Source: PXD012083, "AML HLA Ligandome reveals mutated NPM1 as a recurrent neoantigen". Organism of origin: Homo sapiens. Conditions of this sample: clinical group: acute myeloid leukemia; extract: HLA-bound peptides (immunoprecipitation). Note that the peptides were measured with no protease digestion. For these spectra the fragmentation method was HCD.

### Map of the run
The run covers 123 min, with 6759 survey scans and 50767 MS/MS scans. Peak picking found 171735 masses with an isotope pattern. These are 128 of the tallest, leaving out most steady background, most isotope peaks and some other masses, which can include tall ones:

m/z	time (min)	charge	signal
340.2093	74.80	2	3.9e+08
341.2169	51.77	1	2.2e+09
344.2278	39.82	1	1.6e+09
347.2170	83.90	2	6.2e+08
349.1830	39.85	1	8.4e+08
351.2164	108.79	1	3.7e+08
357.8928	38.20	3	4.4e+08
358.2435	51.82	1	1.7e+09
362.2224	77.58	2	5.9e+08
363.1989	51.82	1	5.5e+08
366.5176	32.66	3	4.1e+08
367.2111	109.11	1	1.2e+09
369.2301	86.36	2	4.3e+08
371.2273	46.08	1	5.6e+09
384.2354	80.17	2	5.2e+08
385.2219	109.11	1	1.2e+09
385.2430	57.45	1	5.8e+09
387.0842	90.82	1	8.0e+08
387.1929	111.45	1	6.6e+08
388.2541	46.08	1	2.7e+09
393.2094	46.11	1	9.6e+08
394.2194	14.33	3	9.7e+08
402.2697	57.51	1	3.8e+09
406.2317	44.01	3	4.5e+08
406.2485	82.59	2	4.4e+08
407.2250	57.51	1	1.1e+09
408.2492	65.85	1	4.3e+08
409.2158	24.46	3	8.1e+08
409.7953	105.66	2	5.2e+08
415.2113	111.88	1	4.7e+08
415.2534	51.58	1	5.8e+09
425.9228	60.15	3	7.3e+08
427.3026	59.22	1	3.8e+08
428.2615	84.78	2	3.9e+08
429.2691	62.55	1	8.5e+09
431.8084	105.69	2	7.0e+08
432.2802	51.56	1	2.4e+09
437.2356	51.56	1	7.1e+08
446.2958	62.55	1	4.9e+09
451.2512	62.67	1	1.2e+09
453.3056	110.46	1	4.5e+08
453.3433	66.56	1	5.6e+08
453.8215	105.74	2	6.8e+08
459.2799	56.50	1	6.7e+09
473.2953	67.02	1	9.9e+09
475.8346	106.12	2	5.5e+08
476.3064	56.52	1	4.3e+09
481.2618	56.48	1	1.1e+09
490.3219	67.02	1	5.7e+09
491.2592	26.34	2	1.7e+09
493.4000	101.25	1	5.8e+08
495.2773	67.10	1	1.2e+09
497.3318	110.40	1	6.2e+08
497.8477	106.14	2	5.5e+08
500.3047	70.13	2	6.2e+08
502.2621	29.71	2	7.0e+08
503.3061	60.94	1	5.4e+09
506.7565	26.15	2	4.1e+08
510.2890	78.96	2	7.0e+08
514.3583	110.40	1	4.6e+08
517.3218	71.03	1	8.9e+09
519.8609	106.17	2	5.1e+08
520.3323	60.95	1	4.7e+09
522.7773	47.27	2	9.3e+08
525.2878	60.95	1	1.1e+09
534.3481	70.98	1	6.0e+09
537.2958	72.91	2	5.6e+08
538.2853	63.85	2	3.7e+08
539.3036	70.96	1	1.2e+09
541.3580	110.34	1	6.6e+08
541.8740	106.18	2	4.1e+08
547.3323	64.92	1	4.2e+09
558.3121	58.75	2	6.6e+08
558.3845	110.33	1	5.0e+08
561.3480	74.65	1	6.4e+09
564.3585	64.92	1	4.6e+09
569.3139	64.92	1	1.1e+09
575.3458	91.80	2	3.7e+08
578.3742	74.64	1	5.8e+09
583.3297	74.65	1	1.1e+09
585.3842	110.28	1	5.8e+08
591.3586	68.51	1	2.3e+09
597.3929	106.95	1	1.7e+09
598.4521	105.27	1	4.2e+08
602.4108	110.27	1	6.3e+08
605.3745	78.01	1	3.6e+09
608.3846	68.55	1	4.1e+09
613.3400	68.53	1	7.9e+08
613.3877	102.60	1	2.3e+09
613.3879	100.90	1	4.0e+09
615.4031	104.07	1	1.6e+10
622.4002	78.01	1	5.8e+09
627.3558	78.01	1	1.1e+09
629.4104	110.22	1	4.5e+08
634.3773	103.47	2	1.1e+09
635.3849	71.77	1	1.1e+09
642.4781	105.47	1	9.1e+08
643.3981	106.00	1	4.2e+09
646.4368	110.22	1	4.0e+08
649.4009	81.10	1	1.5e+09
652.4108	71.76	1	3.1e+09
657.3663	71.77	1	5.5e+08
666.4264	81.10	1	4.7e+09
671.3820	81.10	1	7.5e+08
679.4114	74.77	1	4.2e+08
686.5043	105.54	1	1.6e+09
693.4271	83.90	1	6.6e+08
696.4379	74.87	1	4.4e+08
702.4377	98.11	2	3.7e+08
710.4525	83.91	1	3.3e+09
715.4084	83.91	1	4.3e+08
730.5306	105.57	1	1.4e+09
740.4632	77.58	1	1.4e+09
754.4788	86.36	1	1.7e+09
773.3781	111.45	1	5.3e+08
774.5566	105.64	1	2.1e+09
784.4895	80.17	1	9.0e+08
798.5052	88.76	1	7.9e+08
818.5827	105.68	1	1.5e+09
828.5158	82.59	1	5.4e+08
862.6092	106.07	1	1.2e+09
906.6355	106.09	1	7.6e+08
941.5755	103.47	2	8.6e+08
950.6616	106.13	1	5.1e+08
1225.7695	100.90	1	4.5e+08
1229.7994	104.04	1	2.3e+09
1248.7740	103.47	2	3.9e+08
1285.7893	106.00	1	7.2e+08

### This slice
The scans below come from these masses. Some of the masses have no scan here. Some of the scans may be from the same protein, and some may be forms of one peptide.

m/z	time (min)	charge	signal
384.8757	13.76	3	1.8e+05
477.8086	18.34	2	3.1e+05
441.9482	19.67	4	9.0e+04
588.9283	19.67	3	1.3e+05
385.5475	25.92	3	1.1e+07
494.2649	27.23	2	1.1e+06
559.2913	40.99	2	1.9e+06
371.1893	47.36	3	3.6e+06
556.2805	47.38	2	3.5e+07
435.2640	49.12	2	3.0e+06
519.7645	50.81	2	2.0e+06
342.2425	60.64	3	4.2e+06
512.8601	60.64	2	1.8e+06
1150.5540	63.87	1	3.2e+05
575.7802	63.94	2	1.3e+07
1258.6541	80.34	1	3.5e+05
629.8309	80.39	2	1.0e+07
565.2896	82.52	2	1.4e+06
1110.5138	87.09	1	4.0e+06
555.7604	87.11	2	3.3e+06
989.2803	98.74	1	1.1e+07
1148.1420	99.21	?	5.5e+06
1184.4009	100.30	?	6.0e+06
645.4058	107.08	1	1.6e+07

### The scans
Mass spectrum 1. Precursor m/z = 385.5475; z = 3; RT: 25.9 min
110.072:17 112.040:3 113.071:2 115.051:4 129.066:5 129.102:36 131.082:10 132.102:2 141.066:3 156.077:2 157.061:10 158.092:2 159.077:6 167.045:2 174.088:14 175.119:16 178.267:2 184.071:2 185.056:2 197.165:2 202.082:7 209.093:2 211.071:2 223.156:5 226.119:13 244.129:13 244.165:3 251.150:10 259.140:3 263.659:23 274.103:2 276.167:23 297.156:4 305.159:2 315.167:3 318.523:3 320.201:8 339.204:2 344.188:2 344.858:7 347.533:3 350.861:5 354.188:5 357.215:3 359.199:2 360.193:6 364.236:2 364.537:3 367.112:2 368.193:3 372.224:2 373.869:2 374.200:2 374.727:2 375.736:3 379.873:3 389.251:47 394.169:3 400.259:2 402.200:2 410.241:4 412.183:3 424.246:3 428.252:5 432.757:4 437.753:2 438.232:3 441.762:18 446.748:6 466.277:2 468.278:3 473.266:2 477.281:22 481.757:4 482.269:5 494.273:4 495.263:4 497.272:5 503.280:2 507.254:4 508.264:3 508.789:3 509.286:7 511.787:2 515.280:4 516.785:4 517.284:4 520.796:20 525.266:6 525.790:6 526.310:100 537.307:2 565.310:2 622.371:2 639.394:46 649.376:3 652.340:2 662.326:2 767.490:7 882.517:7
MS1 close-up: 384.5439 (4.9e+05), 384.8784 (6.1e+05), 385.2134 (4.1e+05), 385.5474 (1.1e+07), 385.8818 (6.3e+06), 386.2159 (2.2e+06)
Marked peaks:
* 175.119 = y1+ +R
* 276.167 = y2+ +T
* 389.251 = y3+ +I
* 526.310 = y4+ +H
* 263.659 = y4++
* 639.394 = y5+ +I
* 320.201 = y5++
* 767.490 = y6+ +K
* 882.517 = y7+ +D
* 441.762 = y7++
* 477.281 = y8++ +A
* 318.523 = y8+++
* 520.796 = y9++ +S
* 347.533 = y9+++
* 202.082 = b2+ +NS
* 315.167 = b6++
* 158.092 = y1-NH3+
* 259.140 = y2-NH3+
* 372.224 = y3-NH3+
* 509.286 = y4-NH3+
* 622.371 = y5-NH3+
* 375.736 = y6-NH3++
* 432.757 = y7-H2O++
* 468.278 = y8-H2O++
* 511.787 = y9-H2O++
* 184.071 = b2-H2O+
* 185.056 = b2-NH3+
* 481.757 = b9-H2O++
* 174.088 = a2+
* 379.873 = p-NH3+++
* 131.082 = internal SA-CO
* 141.066 = internal SA-H2O
* 159.077 = internal SA
* 223.156 = internal IH-CO
* 244.129 = internal DK
* 251.150 = internal IH
* 274.103 = internal SAD
* 357.215 = internal DKI
* 364.236 = internal IHI
* 402.200 = internal SADK
* 428.252 = internal ADKI
* 494.273 = internal DKIH
* 110.072 = H immonium
Ranked matches: {"NSADKIHITR": "99%"}
Source protein: Outer kinetochore KNL1 complex subunit KNL1 (KNL1, Q8NG31)

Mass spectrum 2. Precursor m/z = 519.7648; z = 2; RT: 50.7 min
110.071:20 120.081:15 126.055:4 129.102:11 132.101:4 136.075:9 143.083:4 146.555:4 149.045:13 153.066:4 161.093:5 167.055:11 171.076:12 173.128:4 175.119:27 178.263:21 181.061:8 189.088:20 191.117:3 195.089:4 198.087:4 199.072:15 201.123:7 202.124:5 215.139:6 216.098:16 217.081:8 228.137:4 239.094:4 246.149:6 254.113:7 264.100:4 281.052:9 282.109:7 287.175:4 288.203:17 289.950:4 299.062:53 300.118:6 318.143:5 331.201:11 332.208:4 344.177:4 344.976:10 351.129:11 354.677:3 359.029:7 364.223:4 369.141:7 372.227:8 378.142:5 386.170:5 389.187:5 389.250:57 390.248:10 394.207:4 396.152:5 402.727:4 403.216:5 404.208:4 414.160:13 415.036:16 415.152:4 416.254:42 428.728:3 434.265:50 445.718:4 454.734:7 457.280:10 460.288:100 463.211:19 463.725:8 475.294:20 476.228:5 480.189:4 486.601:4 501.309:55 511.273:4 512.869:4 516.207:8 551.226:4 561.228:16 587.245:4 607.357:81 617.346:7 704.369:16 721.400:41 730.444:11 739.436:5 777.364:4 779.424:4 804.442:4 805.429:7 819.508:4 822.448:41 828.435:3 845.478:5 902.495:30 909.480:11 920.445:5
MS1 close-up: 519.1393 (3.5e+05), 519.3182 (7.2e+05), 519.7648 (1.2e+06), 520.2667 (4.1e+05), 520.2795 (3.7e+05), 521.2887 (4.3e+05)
Marked peaks:
* 175.119 = y1+ +R
* 288.203 = y2+ +L
* 389.250 = y3+ +T
* 460.288 = y4+ +A
* 607.357 = y5+ +F
* 721.400 = y6+ +N
* 822.448 = y7+ +T
* 909.480 = y8+ +S
* 217.081 = b2+ +ES
* 372.227 = y3-NH3+
* 704.369 = y6-NH3+
* 804.442 = y7-H2O+
* 402.727 = y7-H2O++
* 403.216 = y7-NH3++
* 199.072 = b2-H2O+
* 300.118 = b3-H2O+
* 414.160 = b4-H2O+
* 561.228 = b5-H2O+
* 189.088 = a2+
* 198.087 = internal TN-H2O
* 215.139 = internal TL
* 216.098 = internal TN
* 120.081 = F immonium
Ranked matches: {"ESTNFATLR": "99%"}
Source protein: Lysine-specific demethylase 4B (KDM4B, O94953)

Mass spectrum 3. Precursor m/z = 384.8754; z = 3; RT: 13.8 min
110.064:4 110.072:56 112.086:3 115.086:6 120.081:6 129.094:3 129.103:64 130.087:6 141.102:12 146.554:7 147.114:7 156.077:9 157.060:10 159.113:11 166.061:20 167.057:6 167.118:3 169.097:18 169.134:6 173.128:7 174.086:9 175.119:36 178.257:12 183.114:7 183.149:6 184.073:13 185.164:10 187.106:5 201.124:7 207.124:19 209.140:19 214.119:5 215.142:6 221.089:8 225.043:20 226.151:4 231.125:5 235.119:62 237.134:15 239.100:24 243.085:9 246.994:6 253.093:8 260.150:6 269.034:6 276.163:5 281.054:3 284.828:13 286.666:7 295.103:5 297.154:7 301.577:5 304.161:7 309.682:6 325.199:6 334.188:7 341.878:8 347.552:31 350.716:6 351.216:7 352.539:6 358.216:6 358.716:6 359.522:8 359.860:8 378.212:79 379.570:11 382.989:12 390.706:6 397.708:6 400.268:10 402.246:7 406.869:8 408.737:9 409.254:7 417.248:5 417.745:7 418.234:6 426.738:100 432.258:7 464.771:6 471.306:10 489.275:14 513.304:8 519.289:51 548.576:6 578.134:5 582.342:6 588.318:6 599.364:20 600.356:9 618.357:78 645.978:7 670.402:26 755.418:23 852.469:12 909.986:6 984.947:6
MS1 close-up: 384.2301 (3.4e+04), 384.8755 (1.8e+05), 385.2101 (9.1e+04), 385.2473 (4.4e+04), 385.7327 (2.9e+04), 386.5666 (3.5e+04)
Marked peaks:
* 175.119 = y1+ +R
* 304.161 = y2+ +E
* 432.258 = y3+ +K
* 519.289 = y4+ +S
* 260.150 = y4++
* 618.357 = y5+ +V
* 309.682 = y5++
* 755.418 = y6+ +H
* 378.212 = y6++
* 852.469 = y7+ +P
* 426.738 = y7++
* 284.828 = y7+++
* 184.073 = b2-H2O+
* 174.086 = a2+
* 334.188 = internal VPH
* 110.072 = H immonium
* 112.086 = R-NH3 immonium
Ranked matches: {"NSVPHVSKER": "99%"}
Source protein: Outer kinetochore KNL1 complex subunit KNL1 (KNL1, Q8NG31)

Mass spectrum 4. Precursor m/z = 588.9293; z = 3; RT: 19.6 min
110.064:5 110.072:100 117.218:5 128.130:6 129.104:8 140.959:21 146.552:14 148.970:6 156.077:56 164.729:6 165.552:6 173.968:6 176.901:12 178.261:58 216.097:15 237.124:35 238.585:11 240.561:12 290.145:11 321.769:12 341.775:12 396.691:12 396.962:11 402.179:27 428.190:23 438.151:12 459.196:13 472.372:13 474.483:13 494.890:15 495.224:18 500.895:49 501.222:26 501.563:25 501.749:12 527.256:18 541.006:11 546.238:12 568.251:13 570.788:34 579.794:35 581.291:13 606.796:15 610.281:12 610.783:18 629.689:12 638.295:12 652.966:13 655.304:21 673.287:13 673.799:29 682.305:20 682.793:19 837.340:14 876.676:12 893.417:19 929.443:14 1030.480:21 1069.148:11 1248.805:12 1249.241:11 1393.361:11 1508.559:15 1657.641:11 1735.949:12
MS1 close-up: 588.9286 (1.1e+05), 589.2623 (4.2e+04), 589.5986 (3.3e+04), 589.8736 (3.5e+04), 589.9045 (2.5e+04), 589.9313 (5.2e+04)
Marked peaks:
* 156.077 = y1+ +H
* 428.190 = y4+ +TGN
* 527.256 = y5+ +V
* 655.304 = y6+ +Q
* 396.691 = y7++ +H
* 610.281 = y11++
* 682.305 = y13++ +GS
* 500.895 = y14+++ +H
* 402.179 = b3+ +TYH
* 459.196 = b4+ +G
* 546.238 = b5+ +S
* 638.295 = y6-NH3+
* 495.224 = y9-H2O++
* 673.287 = y13-H2O++
* 673.799 = y13-NH3++
* 237.124 = a2+
* 110.072 = H immonium
Ranked matches: {"TYHGSPDQSHQVTGNH": "99%"}
Source protein: Caprin-1 (CAPRIN1, Q14444)

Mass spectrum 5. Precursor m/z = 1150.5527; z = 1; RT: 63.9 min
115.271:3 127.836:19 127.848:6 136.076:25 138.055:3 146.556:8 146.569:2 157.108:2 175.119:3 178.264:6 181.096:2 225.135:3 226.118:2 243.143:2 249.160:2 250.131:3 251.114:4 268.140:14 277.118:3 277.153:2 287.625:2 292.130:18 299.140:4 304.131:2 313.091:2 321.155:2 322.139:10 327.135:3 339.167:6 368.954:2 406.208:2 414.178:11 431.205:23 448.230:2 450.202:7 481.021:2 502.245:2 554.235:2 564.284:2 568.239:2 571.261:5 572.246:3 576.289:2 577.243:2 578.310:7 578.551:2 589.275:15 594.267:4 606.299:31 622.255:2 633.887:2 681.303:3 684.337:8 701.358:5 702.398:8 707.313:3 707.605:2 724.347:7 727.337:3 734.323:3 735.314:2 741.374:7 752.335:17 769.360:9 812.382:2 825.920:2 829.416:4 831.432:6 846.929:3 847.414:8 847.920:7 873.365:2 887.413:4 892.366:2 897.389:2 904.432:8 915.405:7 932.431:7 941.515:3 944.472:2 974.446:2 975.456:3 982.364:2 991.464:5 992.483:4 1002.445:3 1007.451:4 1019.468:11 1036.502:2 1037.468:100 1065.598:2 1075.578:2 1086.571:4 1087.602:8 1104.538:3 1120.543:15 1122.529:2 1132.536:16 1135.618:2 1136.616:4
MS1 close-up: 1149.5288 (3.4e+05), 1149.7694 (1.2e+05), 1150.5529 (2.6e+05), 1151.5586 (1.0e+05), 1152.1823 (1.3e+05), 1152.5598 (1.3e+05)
Marked peaks:
* 701.358 = y5+
* 829.416 = y6+ +Q
* 992.483 = y7+ +Y
* 322.139 = b3+ +SAY
* 450.202 = b4+ +Q
* 606.299 = b5+ +R
* 769.360 = b6+ +Y
* 932.431 = b7+ +Y
* 1019.468 = b8+ +S
* 684.337 = y5-NH3+
* 812.382 = y6-NH3+
* 975.456 = y7-NH3+
* 589.275 = b5-NH3+
* 752.335 = b6-NH3+
* 915.405 = b7-NH3+
* 1002.445 = b8-NH3+
* 904.432 = a7+
* 991.464 = a8+
* 1132.536 = p-H2O+
* 448.230 = internal YQR
* 136.076 = Y immonium
Ranked matches: {"SAYQRYYSL": "99%"}
Source protein: Histone demethylase UTY (UTY, O14607) (or a close relative)

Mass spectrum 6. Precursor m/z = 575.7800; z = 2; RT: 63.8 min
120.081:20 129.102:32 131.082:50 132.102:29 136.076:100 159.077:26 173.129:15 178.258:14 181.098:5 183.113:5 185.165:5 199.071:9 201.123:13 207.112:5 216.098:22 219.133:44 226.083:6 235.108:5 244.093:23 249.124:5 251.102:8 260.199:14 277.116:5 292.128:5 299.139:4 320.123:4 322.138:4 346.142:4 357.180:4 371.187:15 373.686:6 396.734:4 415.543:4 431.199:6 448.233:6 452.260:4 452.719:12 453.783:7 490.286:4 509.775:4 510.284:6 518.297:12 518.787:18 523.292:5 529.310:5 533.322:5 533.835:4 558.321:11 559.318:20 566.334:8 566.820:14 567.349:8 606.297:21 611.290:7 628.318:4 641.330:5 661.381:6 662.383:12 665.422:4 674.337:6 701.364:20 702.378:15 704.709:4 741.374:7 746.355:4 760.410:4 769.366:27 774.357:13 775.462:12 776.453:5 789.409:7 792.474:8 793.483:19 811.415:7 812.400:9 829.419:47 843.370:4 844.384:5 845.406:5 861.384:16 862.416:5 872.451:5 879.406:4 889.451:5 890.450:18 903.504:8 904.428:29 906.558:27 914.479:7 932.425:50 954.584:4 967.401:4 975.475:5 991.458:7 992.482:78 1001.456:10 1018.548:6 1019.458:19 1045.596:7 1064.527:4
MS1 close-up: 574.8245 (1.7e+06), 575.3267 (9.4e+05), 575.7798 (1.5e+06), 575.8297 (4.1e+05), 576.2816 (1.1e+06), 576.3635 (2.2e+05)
Same neutral mass as scan 5, in a different charge state and at about the same time. The peaks in common include scan 5's b3+, b5+, b6+, b7+, b8+, y5+, y6+ and y7+.
Marked peaks:
* 132.102 = y1+ +L
* 219.133 = y2+ +S
* 701.364 = y5+ +RYY
* 829.419 = y6+ +Q
* 992.482 = y7+ +Y
* 159.077 = b2+ +SA
* 322.138 = b3+ +Y
* 606.297 = b5+ +QR
* 769.366 = b6+ +Y
* 932.425 = b7+ +Y
* 1019.458 = b8+ +S
* 201.123 = y2-H2O+
* 811.415 = y6-H2O+
* 812.400 = y6-NH3+
* 1001.456 = b8-H2O+
* 131.082 = a2+
* 904.428 = a7+
* 991.458 = a8+
* 207.112 = internal AY-CO
* 235.108 = internal AY
* 251.102 = internal YS
* 292.128 = internal YQ
* 448.233 = internal YQR
* 611.290 = internal YQRY
* 136.076 = Y immonium
Ranked matches: {"SAYQRYYSL": "99%"}
Source protein: Histone demethylase UTY (UTY, O14607) (or a close relative)

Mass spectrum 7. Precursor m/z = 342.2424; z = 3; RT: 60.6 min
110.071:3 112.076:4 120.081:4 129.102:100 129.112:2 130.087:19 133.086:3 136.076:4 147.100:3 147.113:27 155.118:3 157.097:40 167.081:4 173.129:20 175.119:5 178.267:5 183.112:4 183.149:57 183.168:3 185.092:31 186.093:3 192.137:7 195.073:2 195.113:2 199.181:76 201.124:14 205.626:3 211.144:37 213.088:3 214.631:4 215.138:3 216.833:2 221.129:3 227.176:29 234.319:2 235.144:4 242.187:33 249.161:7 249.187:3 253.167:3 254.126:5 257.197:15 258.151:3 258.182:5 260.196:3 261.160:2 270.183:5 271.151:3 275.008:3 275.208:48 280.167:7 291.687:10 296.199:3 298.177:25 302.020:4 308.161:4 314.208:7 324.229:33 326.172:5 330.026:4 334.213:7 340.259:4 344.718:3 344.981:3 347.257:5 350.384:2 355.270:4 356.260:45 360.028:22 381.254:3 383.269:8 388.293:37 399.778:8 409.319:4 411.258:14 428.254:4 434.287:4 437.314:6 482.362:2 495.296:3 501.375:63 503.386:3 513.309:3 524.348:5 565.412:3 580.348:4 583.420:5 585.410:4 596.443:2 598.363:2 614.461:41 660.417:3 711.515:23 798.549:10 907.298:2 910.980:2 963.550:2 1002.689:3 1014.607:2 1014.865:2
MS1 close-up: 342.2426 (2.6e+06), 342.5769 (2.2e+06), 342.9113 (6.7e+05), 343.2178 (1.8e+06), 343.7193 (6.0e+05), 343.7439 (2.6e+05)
Marked peaks:
* 147.113 = y1+ +K
* 275.208 = y2+ +K
* 388.293 = y3+ +L
* 501.375 = y4+ +I
* 614.461 = y5+ +I
* 711.515 = y6+ +P
* 356.260 = y6++
* 798.549 = y7+ +S
* 399.778 = y7++
* 227.176 = b2+ +LI
* 314.208 = b3+ +S
* 411.258 = b4+ +P
* 524.348 = b5+ +I
* 129.102 = y1-H2O+
* 130.087 = y1-NH3+
* 257.197 = y2-H2O+
* 258.182 = y2-NH3+
* 296.199 = b3-H2O+
* 199.181 = a2+
* 383.269 = a4+
* 157.097 = internal SP-CO
* 167.081 = internal SP-H2O
* 173.129 = internal IS-CO
* 183.112 = internal IS-H2O
* 183.149 = internal PI-CO
* 185.092 = internal SP
* 201.124 = internal IS
* 211.144 = internal PI
* 242.187 = internal LK
* 280.167 = internal ISP-H2O
* 298.177 = internal ISP
* 324.229 = internal PII
* 340.259 = internal IIL
* 355.270 = internal ILK
* 437.314 = internal PIIL
* 565.412 = internal PIILK
Ranked matches: {"LISPIILKK": "99%"}
Source protein: Lysine-specific demethylase 4B (KDM4B, O94953)

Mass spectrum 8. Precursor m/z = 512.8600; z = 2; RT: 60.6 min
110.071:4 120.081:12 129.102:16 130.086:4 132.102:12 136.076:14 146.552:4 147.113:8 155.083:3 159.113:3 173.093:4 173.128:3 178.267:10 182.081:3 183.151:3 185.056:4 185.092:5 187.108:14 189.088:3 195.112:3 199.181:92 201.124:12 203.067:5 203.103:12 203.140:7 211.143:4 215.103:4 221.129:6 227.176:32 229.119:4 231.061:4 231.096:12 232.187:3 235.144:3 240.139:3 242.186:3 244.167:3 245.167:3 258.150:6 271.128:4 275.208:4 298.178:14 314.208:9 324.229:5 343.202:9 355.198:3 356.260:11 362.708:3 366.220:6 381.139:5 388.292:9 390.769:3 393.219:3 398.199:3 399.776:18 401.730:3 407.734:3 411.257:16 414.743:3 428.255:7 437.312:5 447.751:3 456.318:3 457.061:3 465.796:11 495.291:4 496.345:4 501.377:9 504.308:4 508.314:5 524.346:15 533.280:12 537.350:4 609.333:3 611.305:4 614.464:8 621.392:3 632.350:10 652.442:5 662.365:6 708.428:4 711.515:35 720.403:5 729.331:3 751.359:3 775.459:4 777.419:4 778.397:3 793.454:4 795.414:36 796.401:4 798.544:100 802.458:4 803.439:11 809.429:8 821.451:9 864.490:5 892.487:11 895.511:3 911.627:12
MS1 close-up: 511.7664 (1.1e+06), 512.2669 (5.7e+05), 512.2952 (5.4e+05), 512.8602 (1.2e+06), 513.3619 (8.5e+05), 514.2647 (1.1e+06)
Same neutral mass as scan 7, at another charge and at about the same time. Shared peaks include that scan's y2+, y3+, y4+, y5+, y6+, y6++, y7+ and y7++.
Marked peaks:
* 147.113 = y1+ +K
* 275.208 = y2+ +K
* 388.292 = y3+ +L
* 501.377 = y4+ +I
* 614.464 = y5+ +I
* 711.515 = y6+ +P
* 356.260 = y6++
* 798.544 = y7+ +S
* 399.776 = y7++
* 911.627 = y8+ +I
* 456.318 = y8++
* 227.176 = b2+ +LI
* 314.208 = b3+ +S
* 411.257 = b4+ +P
* 524.346 = b5+ +I
* 129.102 = y1-H2O+
* 130.086 = y1-NH3+
* 390.769 = y7-H2O++
* 199.181 = a2+
* 173.128 = internal IS-CO
* 183.151 = internal PI-CO
* 185.092 = internal SP
* 201.124 = internal IS
* 211.143 = internal PI
* 242.186 = internal LK
* 298.178 = internal ISP
* 324.229 = internal PII
* 437.312 = internal PIIL
Ranked matches: {"LISPIILKK": "99%"}
Source protein: Lysine-specific demethylase 4B (KDM4B, O94953)

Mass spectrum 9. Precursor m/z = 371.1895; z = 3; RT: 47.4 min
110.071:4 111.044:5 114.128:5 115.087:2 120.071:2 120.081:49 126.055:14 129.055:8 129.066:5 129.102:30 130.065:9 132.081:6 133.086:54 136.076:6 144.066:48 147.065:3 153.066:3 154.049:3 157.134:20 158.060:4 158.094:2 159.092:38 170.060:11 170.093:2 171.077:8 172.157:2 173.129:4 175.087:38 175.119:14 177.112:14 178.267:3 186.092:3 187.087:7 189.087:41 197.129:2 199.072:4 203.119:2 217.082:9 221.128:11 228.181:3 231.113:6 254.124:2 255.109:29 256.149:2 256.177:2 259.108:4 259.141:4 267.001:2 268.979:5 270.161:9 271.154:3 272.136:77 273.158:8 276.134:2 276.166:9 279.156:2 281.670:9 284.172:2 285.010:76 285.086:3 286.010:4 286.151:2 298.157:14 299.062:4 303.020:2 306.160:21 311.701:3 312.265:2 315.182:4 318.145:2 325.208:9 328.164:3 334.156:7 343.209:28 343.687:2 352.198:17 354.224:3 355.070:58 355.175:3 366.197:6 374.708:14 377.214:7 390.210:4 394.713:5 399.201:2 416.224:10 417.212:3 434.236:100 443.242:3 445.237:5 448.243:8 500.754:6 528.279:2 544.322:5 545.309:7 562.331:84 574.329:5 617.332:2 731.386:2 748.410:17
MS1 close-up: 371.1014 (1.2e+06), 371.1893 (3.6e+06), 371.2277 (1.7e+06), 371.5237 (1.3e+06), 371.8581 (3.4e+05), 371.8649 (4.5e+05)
Marked peaks:
* 175.119 = y1+ +R
* 276.166 = y2+ +T
* 377.214 = y3+ +T
* 434.236 = y4+ +G
* 562.331 = y5+ +K
* 281.670 = y5++
* 748.410 = y6+ +W
* 374.708 = y6++
* 448.243 = y7++ +F
* 217.082 = b2+ +DT
* 158.094 = y1-NH3+
* 259.141 = y2-NH3+
* 416.224 = y4-H2O+
* 417.212 = y4-NH3+
* 544.322 = y5-H2O+
* 545.309 = y5-NH3+
* 273.158 = y5-NH3++
* 731.386 = y6-NH3+
* 366.197 = y6-NH3++
* 199.072 = b2-H2O+
* 189.087 = a2+
* 120.081 = F immonium
* 159.092 = W immonium
Ranked matches: {"DTFWKGTTR": "99%"}
Source protein: Scaffold protein ILK (ILK, Q13418)

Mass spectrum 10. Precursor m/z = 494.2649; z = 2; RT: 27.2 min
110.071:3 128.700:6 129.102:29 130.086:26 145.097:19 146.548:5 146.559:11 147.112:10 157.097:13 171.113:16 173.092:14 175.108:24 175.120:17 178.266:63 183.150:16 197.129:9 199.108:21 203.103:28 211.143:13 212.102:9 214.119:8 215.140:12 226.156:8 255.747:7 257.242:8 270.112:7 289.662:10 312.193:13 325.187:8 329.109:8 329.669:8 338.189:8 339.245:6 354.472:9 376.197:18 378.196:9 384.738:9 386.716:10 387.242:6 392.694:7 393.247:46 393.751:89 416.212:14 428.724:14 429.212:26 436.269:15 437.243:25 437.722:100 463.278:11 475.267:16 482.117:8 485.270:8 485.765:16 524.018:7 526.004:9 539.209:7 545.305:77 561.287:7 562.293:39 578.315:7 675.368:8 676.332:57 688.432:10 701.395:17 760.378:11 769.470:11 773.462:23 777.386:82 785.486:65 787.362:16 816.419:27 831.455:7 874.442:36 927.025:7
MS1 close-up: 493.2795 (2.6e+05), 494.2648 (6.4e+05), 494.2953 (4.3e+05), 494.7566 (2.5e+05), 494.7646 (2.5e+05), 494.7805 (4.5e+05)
Marked peaks:
* 175.120 = y1+ +R
* 376.197 = y3+ +SN
* 475.267 = y4+ +V
* 562.293 = y5+ +S
* 676.332 = y6+ +N
* 777.386 = y7+ +T
* 874.442 = y8+ +P
* 437.722 = y8++
* 211.143 = b2+ +LP
* 312.193 = b3+ +T
* 329.669 = y6-H2O++
* 428.724 = y8-H2O++
* 429.212 = y8-NH3++
* 183.150 = a2+
Ranked matches: {"LPTNSVSNR": "98%"}
Source protein: Histone demethylase UTY (UTY, O14607)

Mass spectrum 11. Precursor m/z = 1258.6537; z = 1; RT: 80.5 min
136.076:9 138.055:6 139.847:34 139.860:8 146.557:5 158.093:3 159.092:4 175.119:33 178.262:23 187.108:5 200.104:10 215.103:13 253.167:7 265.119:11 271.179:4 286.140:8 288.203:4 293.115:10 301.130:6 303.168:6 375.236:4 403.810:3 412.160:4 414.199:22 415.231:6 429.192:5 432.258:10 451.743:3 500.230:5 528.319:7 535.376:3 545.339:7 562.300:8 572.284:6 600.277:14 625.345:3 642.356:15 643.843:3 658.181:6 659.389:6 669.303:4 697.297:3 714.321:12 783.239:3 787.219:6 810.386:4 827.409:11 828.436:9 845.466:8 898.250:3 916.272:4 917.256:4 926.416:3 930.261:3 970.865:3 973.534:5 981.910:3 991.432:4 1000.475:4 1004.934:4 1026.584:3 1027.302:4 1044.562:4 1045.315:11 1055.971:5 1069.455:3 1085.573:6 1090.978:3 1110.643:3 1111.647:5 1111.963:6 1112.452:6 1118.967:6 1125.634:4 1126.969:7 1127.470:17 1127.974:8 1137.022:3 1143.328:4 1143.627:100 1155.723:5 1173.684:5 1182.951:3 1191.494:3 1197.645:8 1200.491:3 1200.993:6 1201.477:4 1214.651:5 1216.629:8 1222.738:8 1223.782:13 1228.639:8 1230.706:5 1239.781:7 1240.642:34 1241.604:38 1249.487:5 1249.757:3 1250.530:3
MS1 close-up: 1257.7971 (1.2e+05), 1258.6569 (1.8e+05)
Marked peaks:
* 175.119 = y1+ +R
* 288.203 = y2+ +L
* 375.236 = y3+ +S
* 432.258 = y4+ +G
* 545.339 = y5+ +I
* 659.389 = y6+ +N
* 845.466 = y7+ +W
* 1044.562 = y9+ +AQ
* 1143.627 = y10+ +V
* 215.103 = b2+ +DV
* 286.140 = b3+ +A
* 414.199 = b4+ +Q
* 600.277 = b5+ +W
* 714.321 = b6+ +N
* 827.409 = b7+ +I
* 528.319 = y5-NH3+
* 642.356 = y6-NH3+
* 828.436 = y7-NH3+
* 697.297 = b6-NH3+
* 810.386 = b7-NH3+
* 187.108 = a2+
* 572.284 = a5+
* 1240.642 = p-H2O+
* 200.104 = internal AQ
* 301.130 = internal WN
* 429.192 = internal QWN
* 500.230 = internal AQWN
* 159.092 = W immonium
Ranked matches: {"DVAQWNIGSLR": "99%"}
Source protein: Lysine-specific demethylase 4B (KDM4B, O94953)

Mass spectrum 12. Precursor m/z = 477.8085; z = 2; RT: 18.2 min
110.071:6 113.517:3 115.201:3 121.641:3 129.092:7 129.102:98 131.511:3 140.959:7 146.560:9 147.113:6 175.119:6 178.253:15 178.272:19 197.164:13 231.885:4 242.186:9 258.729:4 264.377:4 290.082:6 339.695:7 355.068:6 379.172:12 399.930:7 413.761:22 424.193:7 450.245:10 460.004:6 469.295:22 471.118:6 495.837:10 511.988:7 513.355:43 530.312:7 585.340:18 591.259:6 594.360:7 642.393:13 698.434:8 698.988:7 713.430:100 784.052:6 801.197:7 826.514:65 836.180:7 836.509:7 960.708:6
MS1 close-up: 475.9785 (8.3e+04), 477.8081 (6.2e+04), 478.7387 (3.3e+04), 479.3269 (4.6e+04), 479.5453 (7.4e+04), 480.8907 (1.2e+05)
Marked peaks:
* 147.113 = y1+ +K
* 513.355 = y4+ +PLR
* 642.393 = y5+ +E
* 713.430 = y6+ +A
* 826.514 = y7+ +L
* 413.761 = y7++
* 242.186 = b2+ +KL
* 129.102 = y1-H2O+
* 469.295 = p-NH3++
Ranked matches: {"KLAEPLRK": "99%"}
Source protein: Outer kinetochore KNL1 complex subunit KNL1 (KNL1, Q8NG31)

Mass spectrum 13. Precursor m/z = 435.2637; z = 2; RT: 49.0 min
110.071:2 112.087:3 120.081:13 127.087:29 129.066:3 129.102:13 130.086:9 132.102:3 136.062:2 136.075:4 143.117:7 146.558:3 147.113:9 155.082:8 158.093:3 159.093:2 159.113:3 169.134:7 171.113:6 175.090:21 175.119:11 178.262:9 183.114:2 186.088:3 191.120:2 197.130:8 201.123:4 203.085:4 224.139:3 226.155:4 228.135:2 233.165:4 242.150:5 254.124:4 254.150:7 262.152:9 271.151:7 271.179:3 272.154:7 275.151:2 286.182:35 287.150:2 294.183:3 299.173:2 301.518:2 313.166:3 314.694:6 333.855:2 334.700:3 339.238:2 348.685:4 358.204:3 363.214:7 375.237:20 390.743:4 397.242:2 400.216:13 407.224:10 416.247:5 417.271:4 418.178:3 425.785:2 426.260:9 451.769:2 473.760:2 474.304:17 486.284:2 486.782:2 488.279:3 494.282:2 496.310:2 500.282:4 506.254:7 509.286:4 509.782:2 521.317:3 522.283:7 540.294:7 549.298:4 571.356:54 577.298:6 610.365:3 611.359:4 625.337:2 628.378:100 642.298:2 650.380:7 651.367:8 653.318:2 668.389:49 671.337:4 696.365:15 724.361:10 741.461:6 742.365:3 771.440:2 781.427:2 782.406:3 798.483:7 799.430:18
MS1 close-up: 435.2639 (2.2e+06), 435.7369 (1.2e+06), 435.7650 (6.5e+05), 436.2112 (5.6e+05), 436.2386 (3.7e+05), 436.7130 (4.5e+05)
Marked peaks:
* 175.119 = y1+ +R
* 262.152 = y2+ +S
* 375.237 = y3+ +I
* 474.304 = y4+ +V
* 571.356 = y5+ +P
* 286.182 = y5++
* 628.378 = y6+ +G
* 314.694 = y6++
* 741.461 = y7+ +L
* 798.483 = y8+ +G
* 129.066 = b2+ +AG
* 242.150 = b3+ +L
* 299.173 = b4+ +G
* 158.093 = y1-NH3+
* 610.365 = y6-H2O+
* 390.743 = y8-H2O++
* 224.139 = b3-H2O+
* 271.179 = a4+
* 426.260 = p-H2O++
* 228.135 = internal GLG
* 254.150 = internal GPV
* 397.242 = internal PVIS
* 112.087 = R-NH3 immonium
Ranked matches: {"AGLGPVISR": "99%"}
Source protein: Ribosomal RNA-processing protein 8 (RRP8, O43159)

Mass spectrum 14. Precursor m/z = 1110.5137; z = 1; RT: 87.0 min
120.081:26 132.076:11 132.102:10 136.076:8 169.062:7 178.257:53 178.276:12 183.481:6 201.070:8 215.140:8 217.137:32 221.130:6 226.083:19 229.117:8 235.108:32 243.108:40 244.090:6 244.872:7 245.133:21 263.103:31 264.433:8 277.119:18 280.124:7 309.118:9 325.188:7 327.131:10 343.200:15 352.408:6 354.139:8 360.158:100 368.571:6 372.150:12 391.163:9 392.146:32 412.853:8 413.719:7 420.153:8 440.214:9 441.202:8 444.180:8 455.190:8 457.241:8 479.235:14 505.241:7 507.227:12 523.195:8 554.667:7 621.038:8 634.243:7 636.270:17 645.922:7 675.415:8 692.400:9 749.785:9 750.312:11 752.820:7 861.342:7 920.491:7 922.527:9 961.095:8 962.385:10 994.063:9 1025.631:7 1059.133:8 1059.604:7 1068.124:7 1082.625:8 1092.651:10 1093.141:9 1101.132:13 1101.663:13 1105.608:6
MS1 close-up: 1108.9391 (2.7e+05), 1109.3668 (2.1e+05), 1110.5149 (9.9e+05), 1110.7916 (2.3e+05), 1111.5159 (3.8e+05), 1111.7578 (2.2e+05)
Marked peaks:
* 132.102 = y1+ +L
* 245.133 = b2+ +ML
* 360.158 = b3+ +D
* 507.227 = b4+ +F
* 636.270 = b5+ +E
* 750.312 = b6+ +N
* 215.140 = y2-H2O+
* 343.200 = y3-H2O+
* 457.241 = y4-H2O+
* 861.342 = b7-NH3+
* 962.385 = b8-NH3+
* 217.137 = a2+
* 479.235 = a4+
* 354.139 = internal ENQ-H2O
* 372.150 = internal ENQ
* 391.163 = internal FEN
* 392.146 = internal DFE
* 120.081 = F immonium
Ranked matches: {"MLDFENQTL": "98%"}
Source protein: Caprin-1 (CAPRIN1, Q14444)

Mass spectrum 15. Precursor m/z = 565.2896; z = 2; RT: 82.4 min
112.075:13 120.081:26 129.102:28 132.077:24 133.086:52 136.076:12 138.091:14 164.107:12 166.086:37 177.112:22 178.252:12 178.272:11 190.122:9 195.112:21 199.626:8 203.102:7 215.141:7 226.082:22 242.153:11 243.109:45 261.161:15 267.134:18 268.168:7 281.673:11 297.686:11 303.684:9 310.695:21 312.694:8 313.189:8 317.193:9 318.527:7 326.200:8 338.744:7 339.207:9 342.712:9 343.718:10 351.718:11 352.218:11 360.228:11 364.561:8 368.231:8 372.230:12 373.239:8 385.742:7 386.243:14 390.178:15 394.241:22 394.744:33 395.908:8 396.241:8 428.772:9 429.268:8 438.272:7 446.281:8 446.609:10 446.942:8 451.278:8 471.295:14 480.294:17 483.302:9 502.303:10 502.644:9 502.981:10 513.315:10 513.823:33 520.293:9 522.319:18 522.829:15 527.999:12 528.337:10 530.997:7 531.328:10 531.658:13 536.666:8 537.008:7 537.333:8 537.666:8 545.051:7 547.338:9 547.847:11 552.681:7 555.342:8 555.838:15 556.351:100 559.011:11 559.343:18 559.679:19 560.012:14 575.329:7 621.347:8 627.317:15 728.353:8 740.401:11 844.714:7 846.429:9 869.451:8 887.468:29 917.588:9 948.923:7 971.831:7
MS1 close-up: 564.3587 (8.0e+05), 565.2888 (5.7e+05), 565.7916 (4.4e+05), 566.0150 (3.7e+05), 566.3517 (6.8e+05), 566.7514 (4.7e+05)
Marked peaks:
* 166.086 = y1+ +F
* 267.134 = y2+ +T
* 627.317 = y5+ +KMT
* 740.401 = y6+ +L
* 887.468 = y7+ +F
* 243.109 = b2+ +NQ
* 390.178 = b3+ +F
* 869.451 = y7-H2O+
* 226.082 = b2-NH3+
* 120.081 = F immonium
Ranked matches: {"NQFLKMTTF": "99%"}
Source protein: Mis18-binding protein 1 (MIS18BP1, Q6P0N0)

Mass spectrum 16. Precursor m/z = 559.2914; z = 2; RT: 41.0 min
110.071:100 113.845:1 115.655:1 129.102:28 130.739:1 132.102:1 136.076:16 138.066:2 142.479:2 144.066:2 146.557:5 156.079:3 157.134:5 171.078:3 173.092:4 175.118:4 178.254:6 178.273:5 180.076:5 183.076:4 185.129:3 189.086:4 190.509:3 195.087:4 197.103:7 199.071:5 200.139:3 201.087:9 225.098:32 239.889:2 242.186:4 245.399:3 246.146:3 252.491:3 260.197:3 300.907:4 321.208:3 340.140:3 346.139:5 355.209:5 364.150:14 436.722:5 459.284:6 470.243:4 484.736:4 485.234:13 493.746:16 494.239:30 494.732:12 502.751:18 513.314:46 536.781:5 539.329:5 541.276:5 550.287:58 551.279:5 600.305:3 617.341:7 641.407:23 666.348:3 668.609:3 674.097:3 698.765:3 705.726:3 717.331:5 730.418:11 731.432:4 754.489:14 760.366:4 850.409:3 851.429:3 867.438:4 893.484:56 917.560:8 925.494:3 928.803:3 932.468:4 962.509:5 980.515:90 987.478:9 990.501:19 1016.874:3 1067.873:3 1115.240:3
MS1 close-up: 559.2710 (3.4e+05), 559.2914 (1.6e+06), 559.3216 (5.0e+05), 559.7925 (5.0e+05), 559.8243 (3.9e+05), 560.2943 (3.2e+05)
Marked peaks:
* 132.102 = y1+ +L
* 246.146 = y2+ +N
* 617.341 = y5+ +RNT
* 730.418 = y6+ +L
* 893.484 = y7+ +Y
* 980.515 = y8+ +S
* 225.098 = b2+ +HS
* 436.722 = b7++
* 493.746 = b8++ +N
* 600.305 = y5-NH3+
* 962.509 = y8-H2O+
* 484.736 = b8-H2O++
* 485.234 = b8-NH3++
* 197.103 = a2+
* 550.287 = p-H2O++
* 110.071 = H immonium
* 136.076 = Y immonium
Ranked matches: {"HSYLRNTNL": "99%"}
Source protein: Separin (ESPL1, Q14674)

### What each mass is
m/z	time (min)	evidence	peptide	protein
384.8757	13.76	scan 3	NSVPHVSKER	KNL1
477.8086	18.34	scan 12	KLAEPLRK	KNL1
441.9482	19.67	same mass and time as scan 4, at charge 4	TYHGSPDQSHQVTGNH	CAPRIN1
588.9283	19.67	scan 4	TYHGSPDQSHQVTGNH	CAPRIN1
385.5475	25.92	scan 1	NSADKIHITR	KNL1
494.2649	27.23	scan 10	LPTNSVSNR	UTY
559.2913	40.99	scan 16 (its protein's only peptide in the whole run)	HSYLRNTNL	ESPL1 (rests on one peptide)
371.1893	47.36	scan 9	DTFWKGTTR	ILK
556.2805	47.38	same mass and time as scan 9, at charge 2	DTFWKGTTR	ILK
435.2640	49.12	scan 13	AGLGPVISR	RRP8
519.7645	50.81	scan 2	ESTNFATLR	KDM4B
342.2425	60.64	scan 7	LISPIILKK	KDM4B
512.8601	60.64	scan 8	LISPIILKK	KDM4B
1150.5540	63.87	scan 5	SAYQRYYSL	UTY (or a close relative)
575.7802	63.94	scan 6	SAYQRYYSL	UTY (or a close relative)
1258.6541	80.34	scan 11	DVAQWNIGSLR	KDM4B
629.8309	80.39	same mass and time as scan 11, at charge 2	DVAQWNIGSLR	KDM4B
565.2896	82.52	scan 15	NQFLKMTTF	MIS18BP1
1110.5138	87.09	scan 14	MLDFENQTL	CAPRIN1
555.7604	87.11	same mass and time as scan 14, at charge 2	MLDFENQTL	CAPRIN1
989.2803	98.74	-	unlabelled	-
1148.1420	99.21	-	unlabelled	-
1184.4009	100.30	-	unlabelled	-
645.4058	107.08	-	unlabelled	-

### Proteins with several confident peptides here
- Scans 1, 3 and 12: 3 peptides of Outer kinetochore KNL1 complex subunit KNL1 (KNL1, Q8NG31). These scans cover residues 404-413, 563-572 and 757-764 of its 2342 residues.
- Scans 2, 7, 8 and 11: 3 peptides of Lysine-specific demethylase 4B (KDM4B, O94953). These scans cover residues 145-155, 245-253 and 288-296 of its 1096 residues.
- Scans 4 and 14: 2 peptides of Caprin-1 (CAPRIN1, Q14444). These scans cover residues 377-385 and 572-587 of its 709 residues.
- Scans 5, 6 and 10: 2 peptides of Histone demethylase UTY (UTY, O14607). These scans cover residues 111-119 and 482-490 of its 1347 residues. 1 of the peptides could also come from a close relative.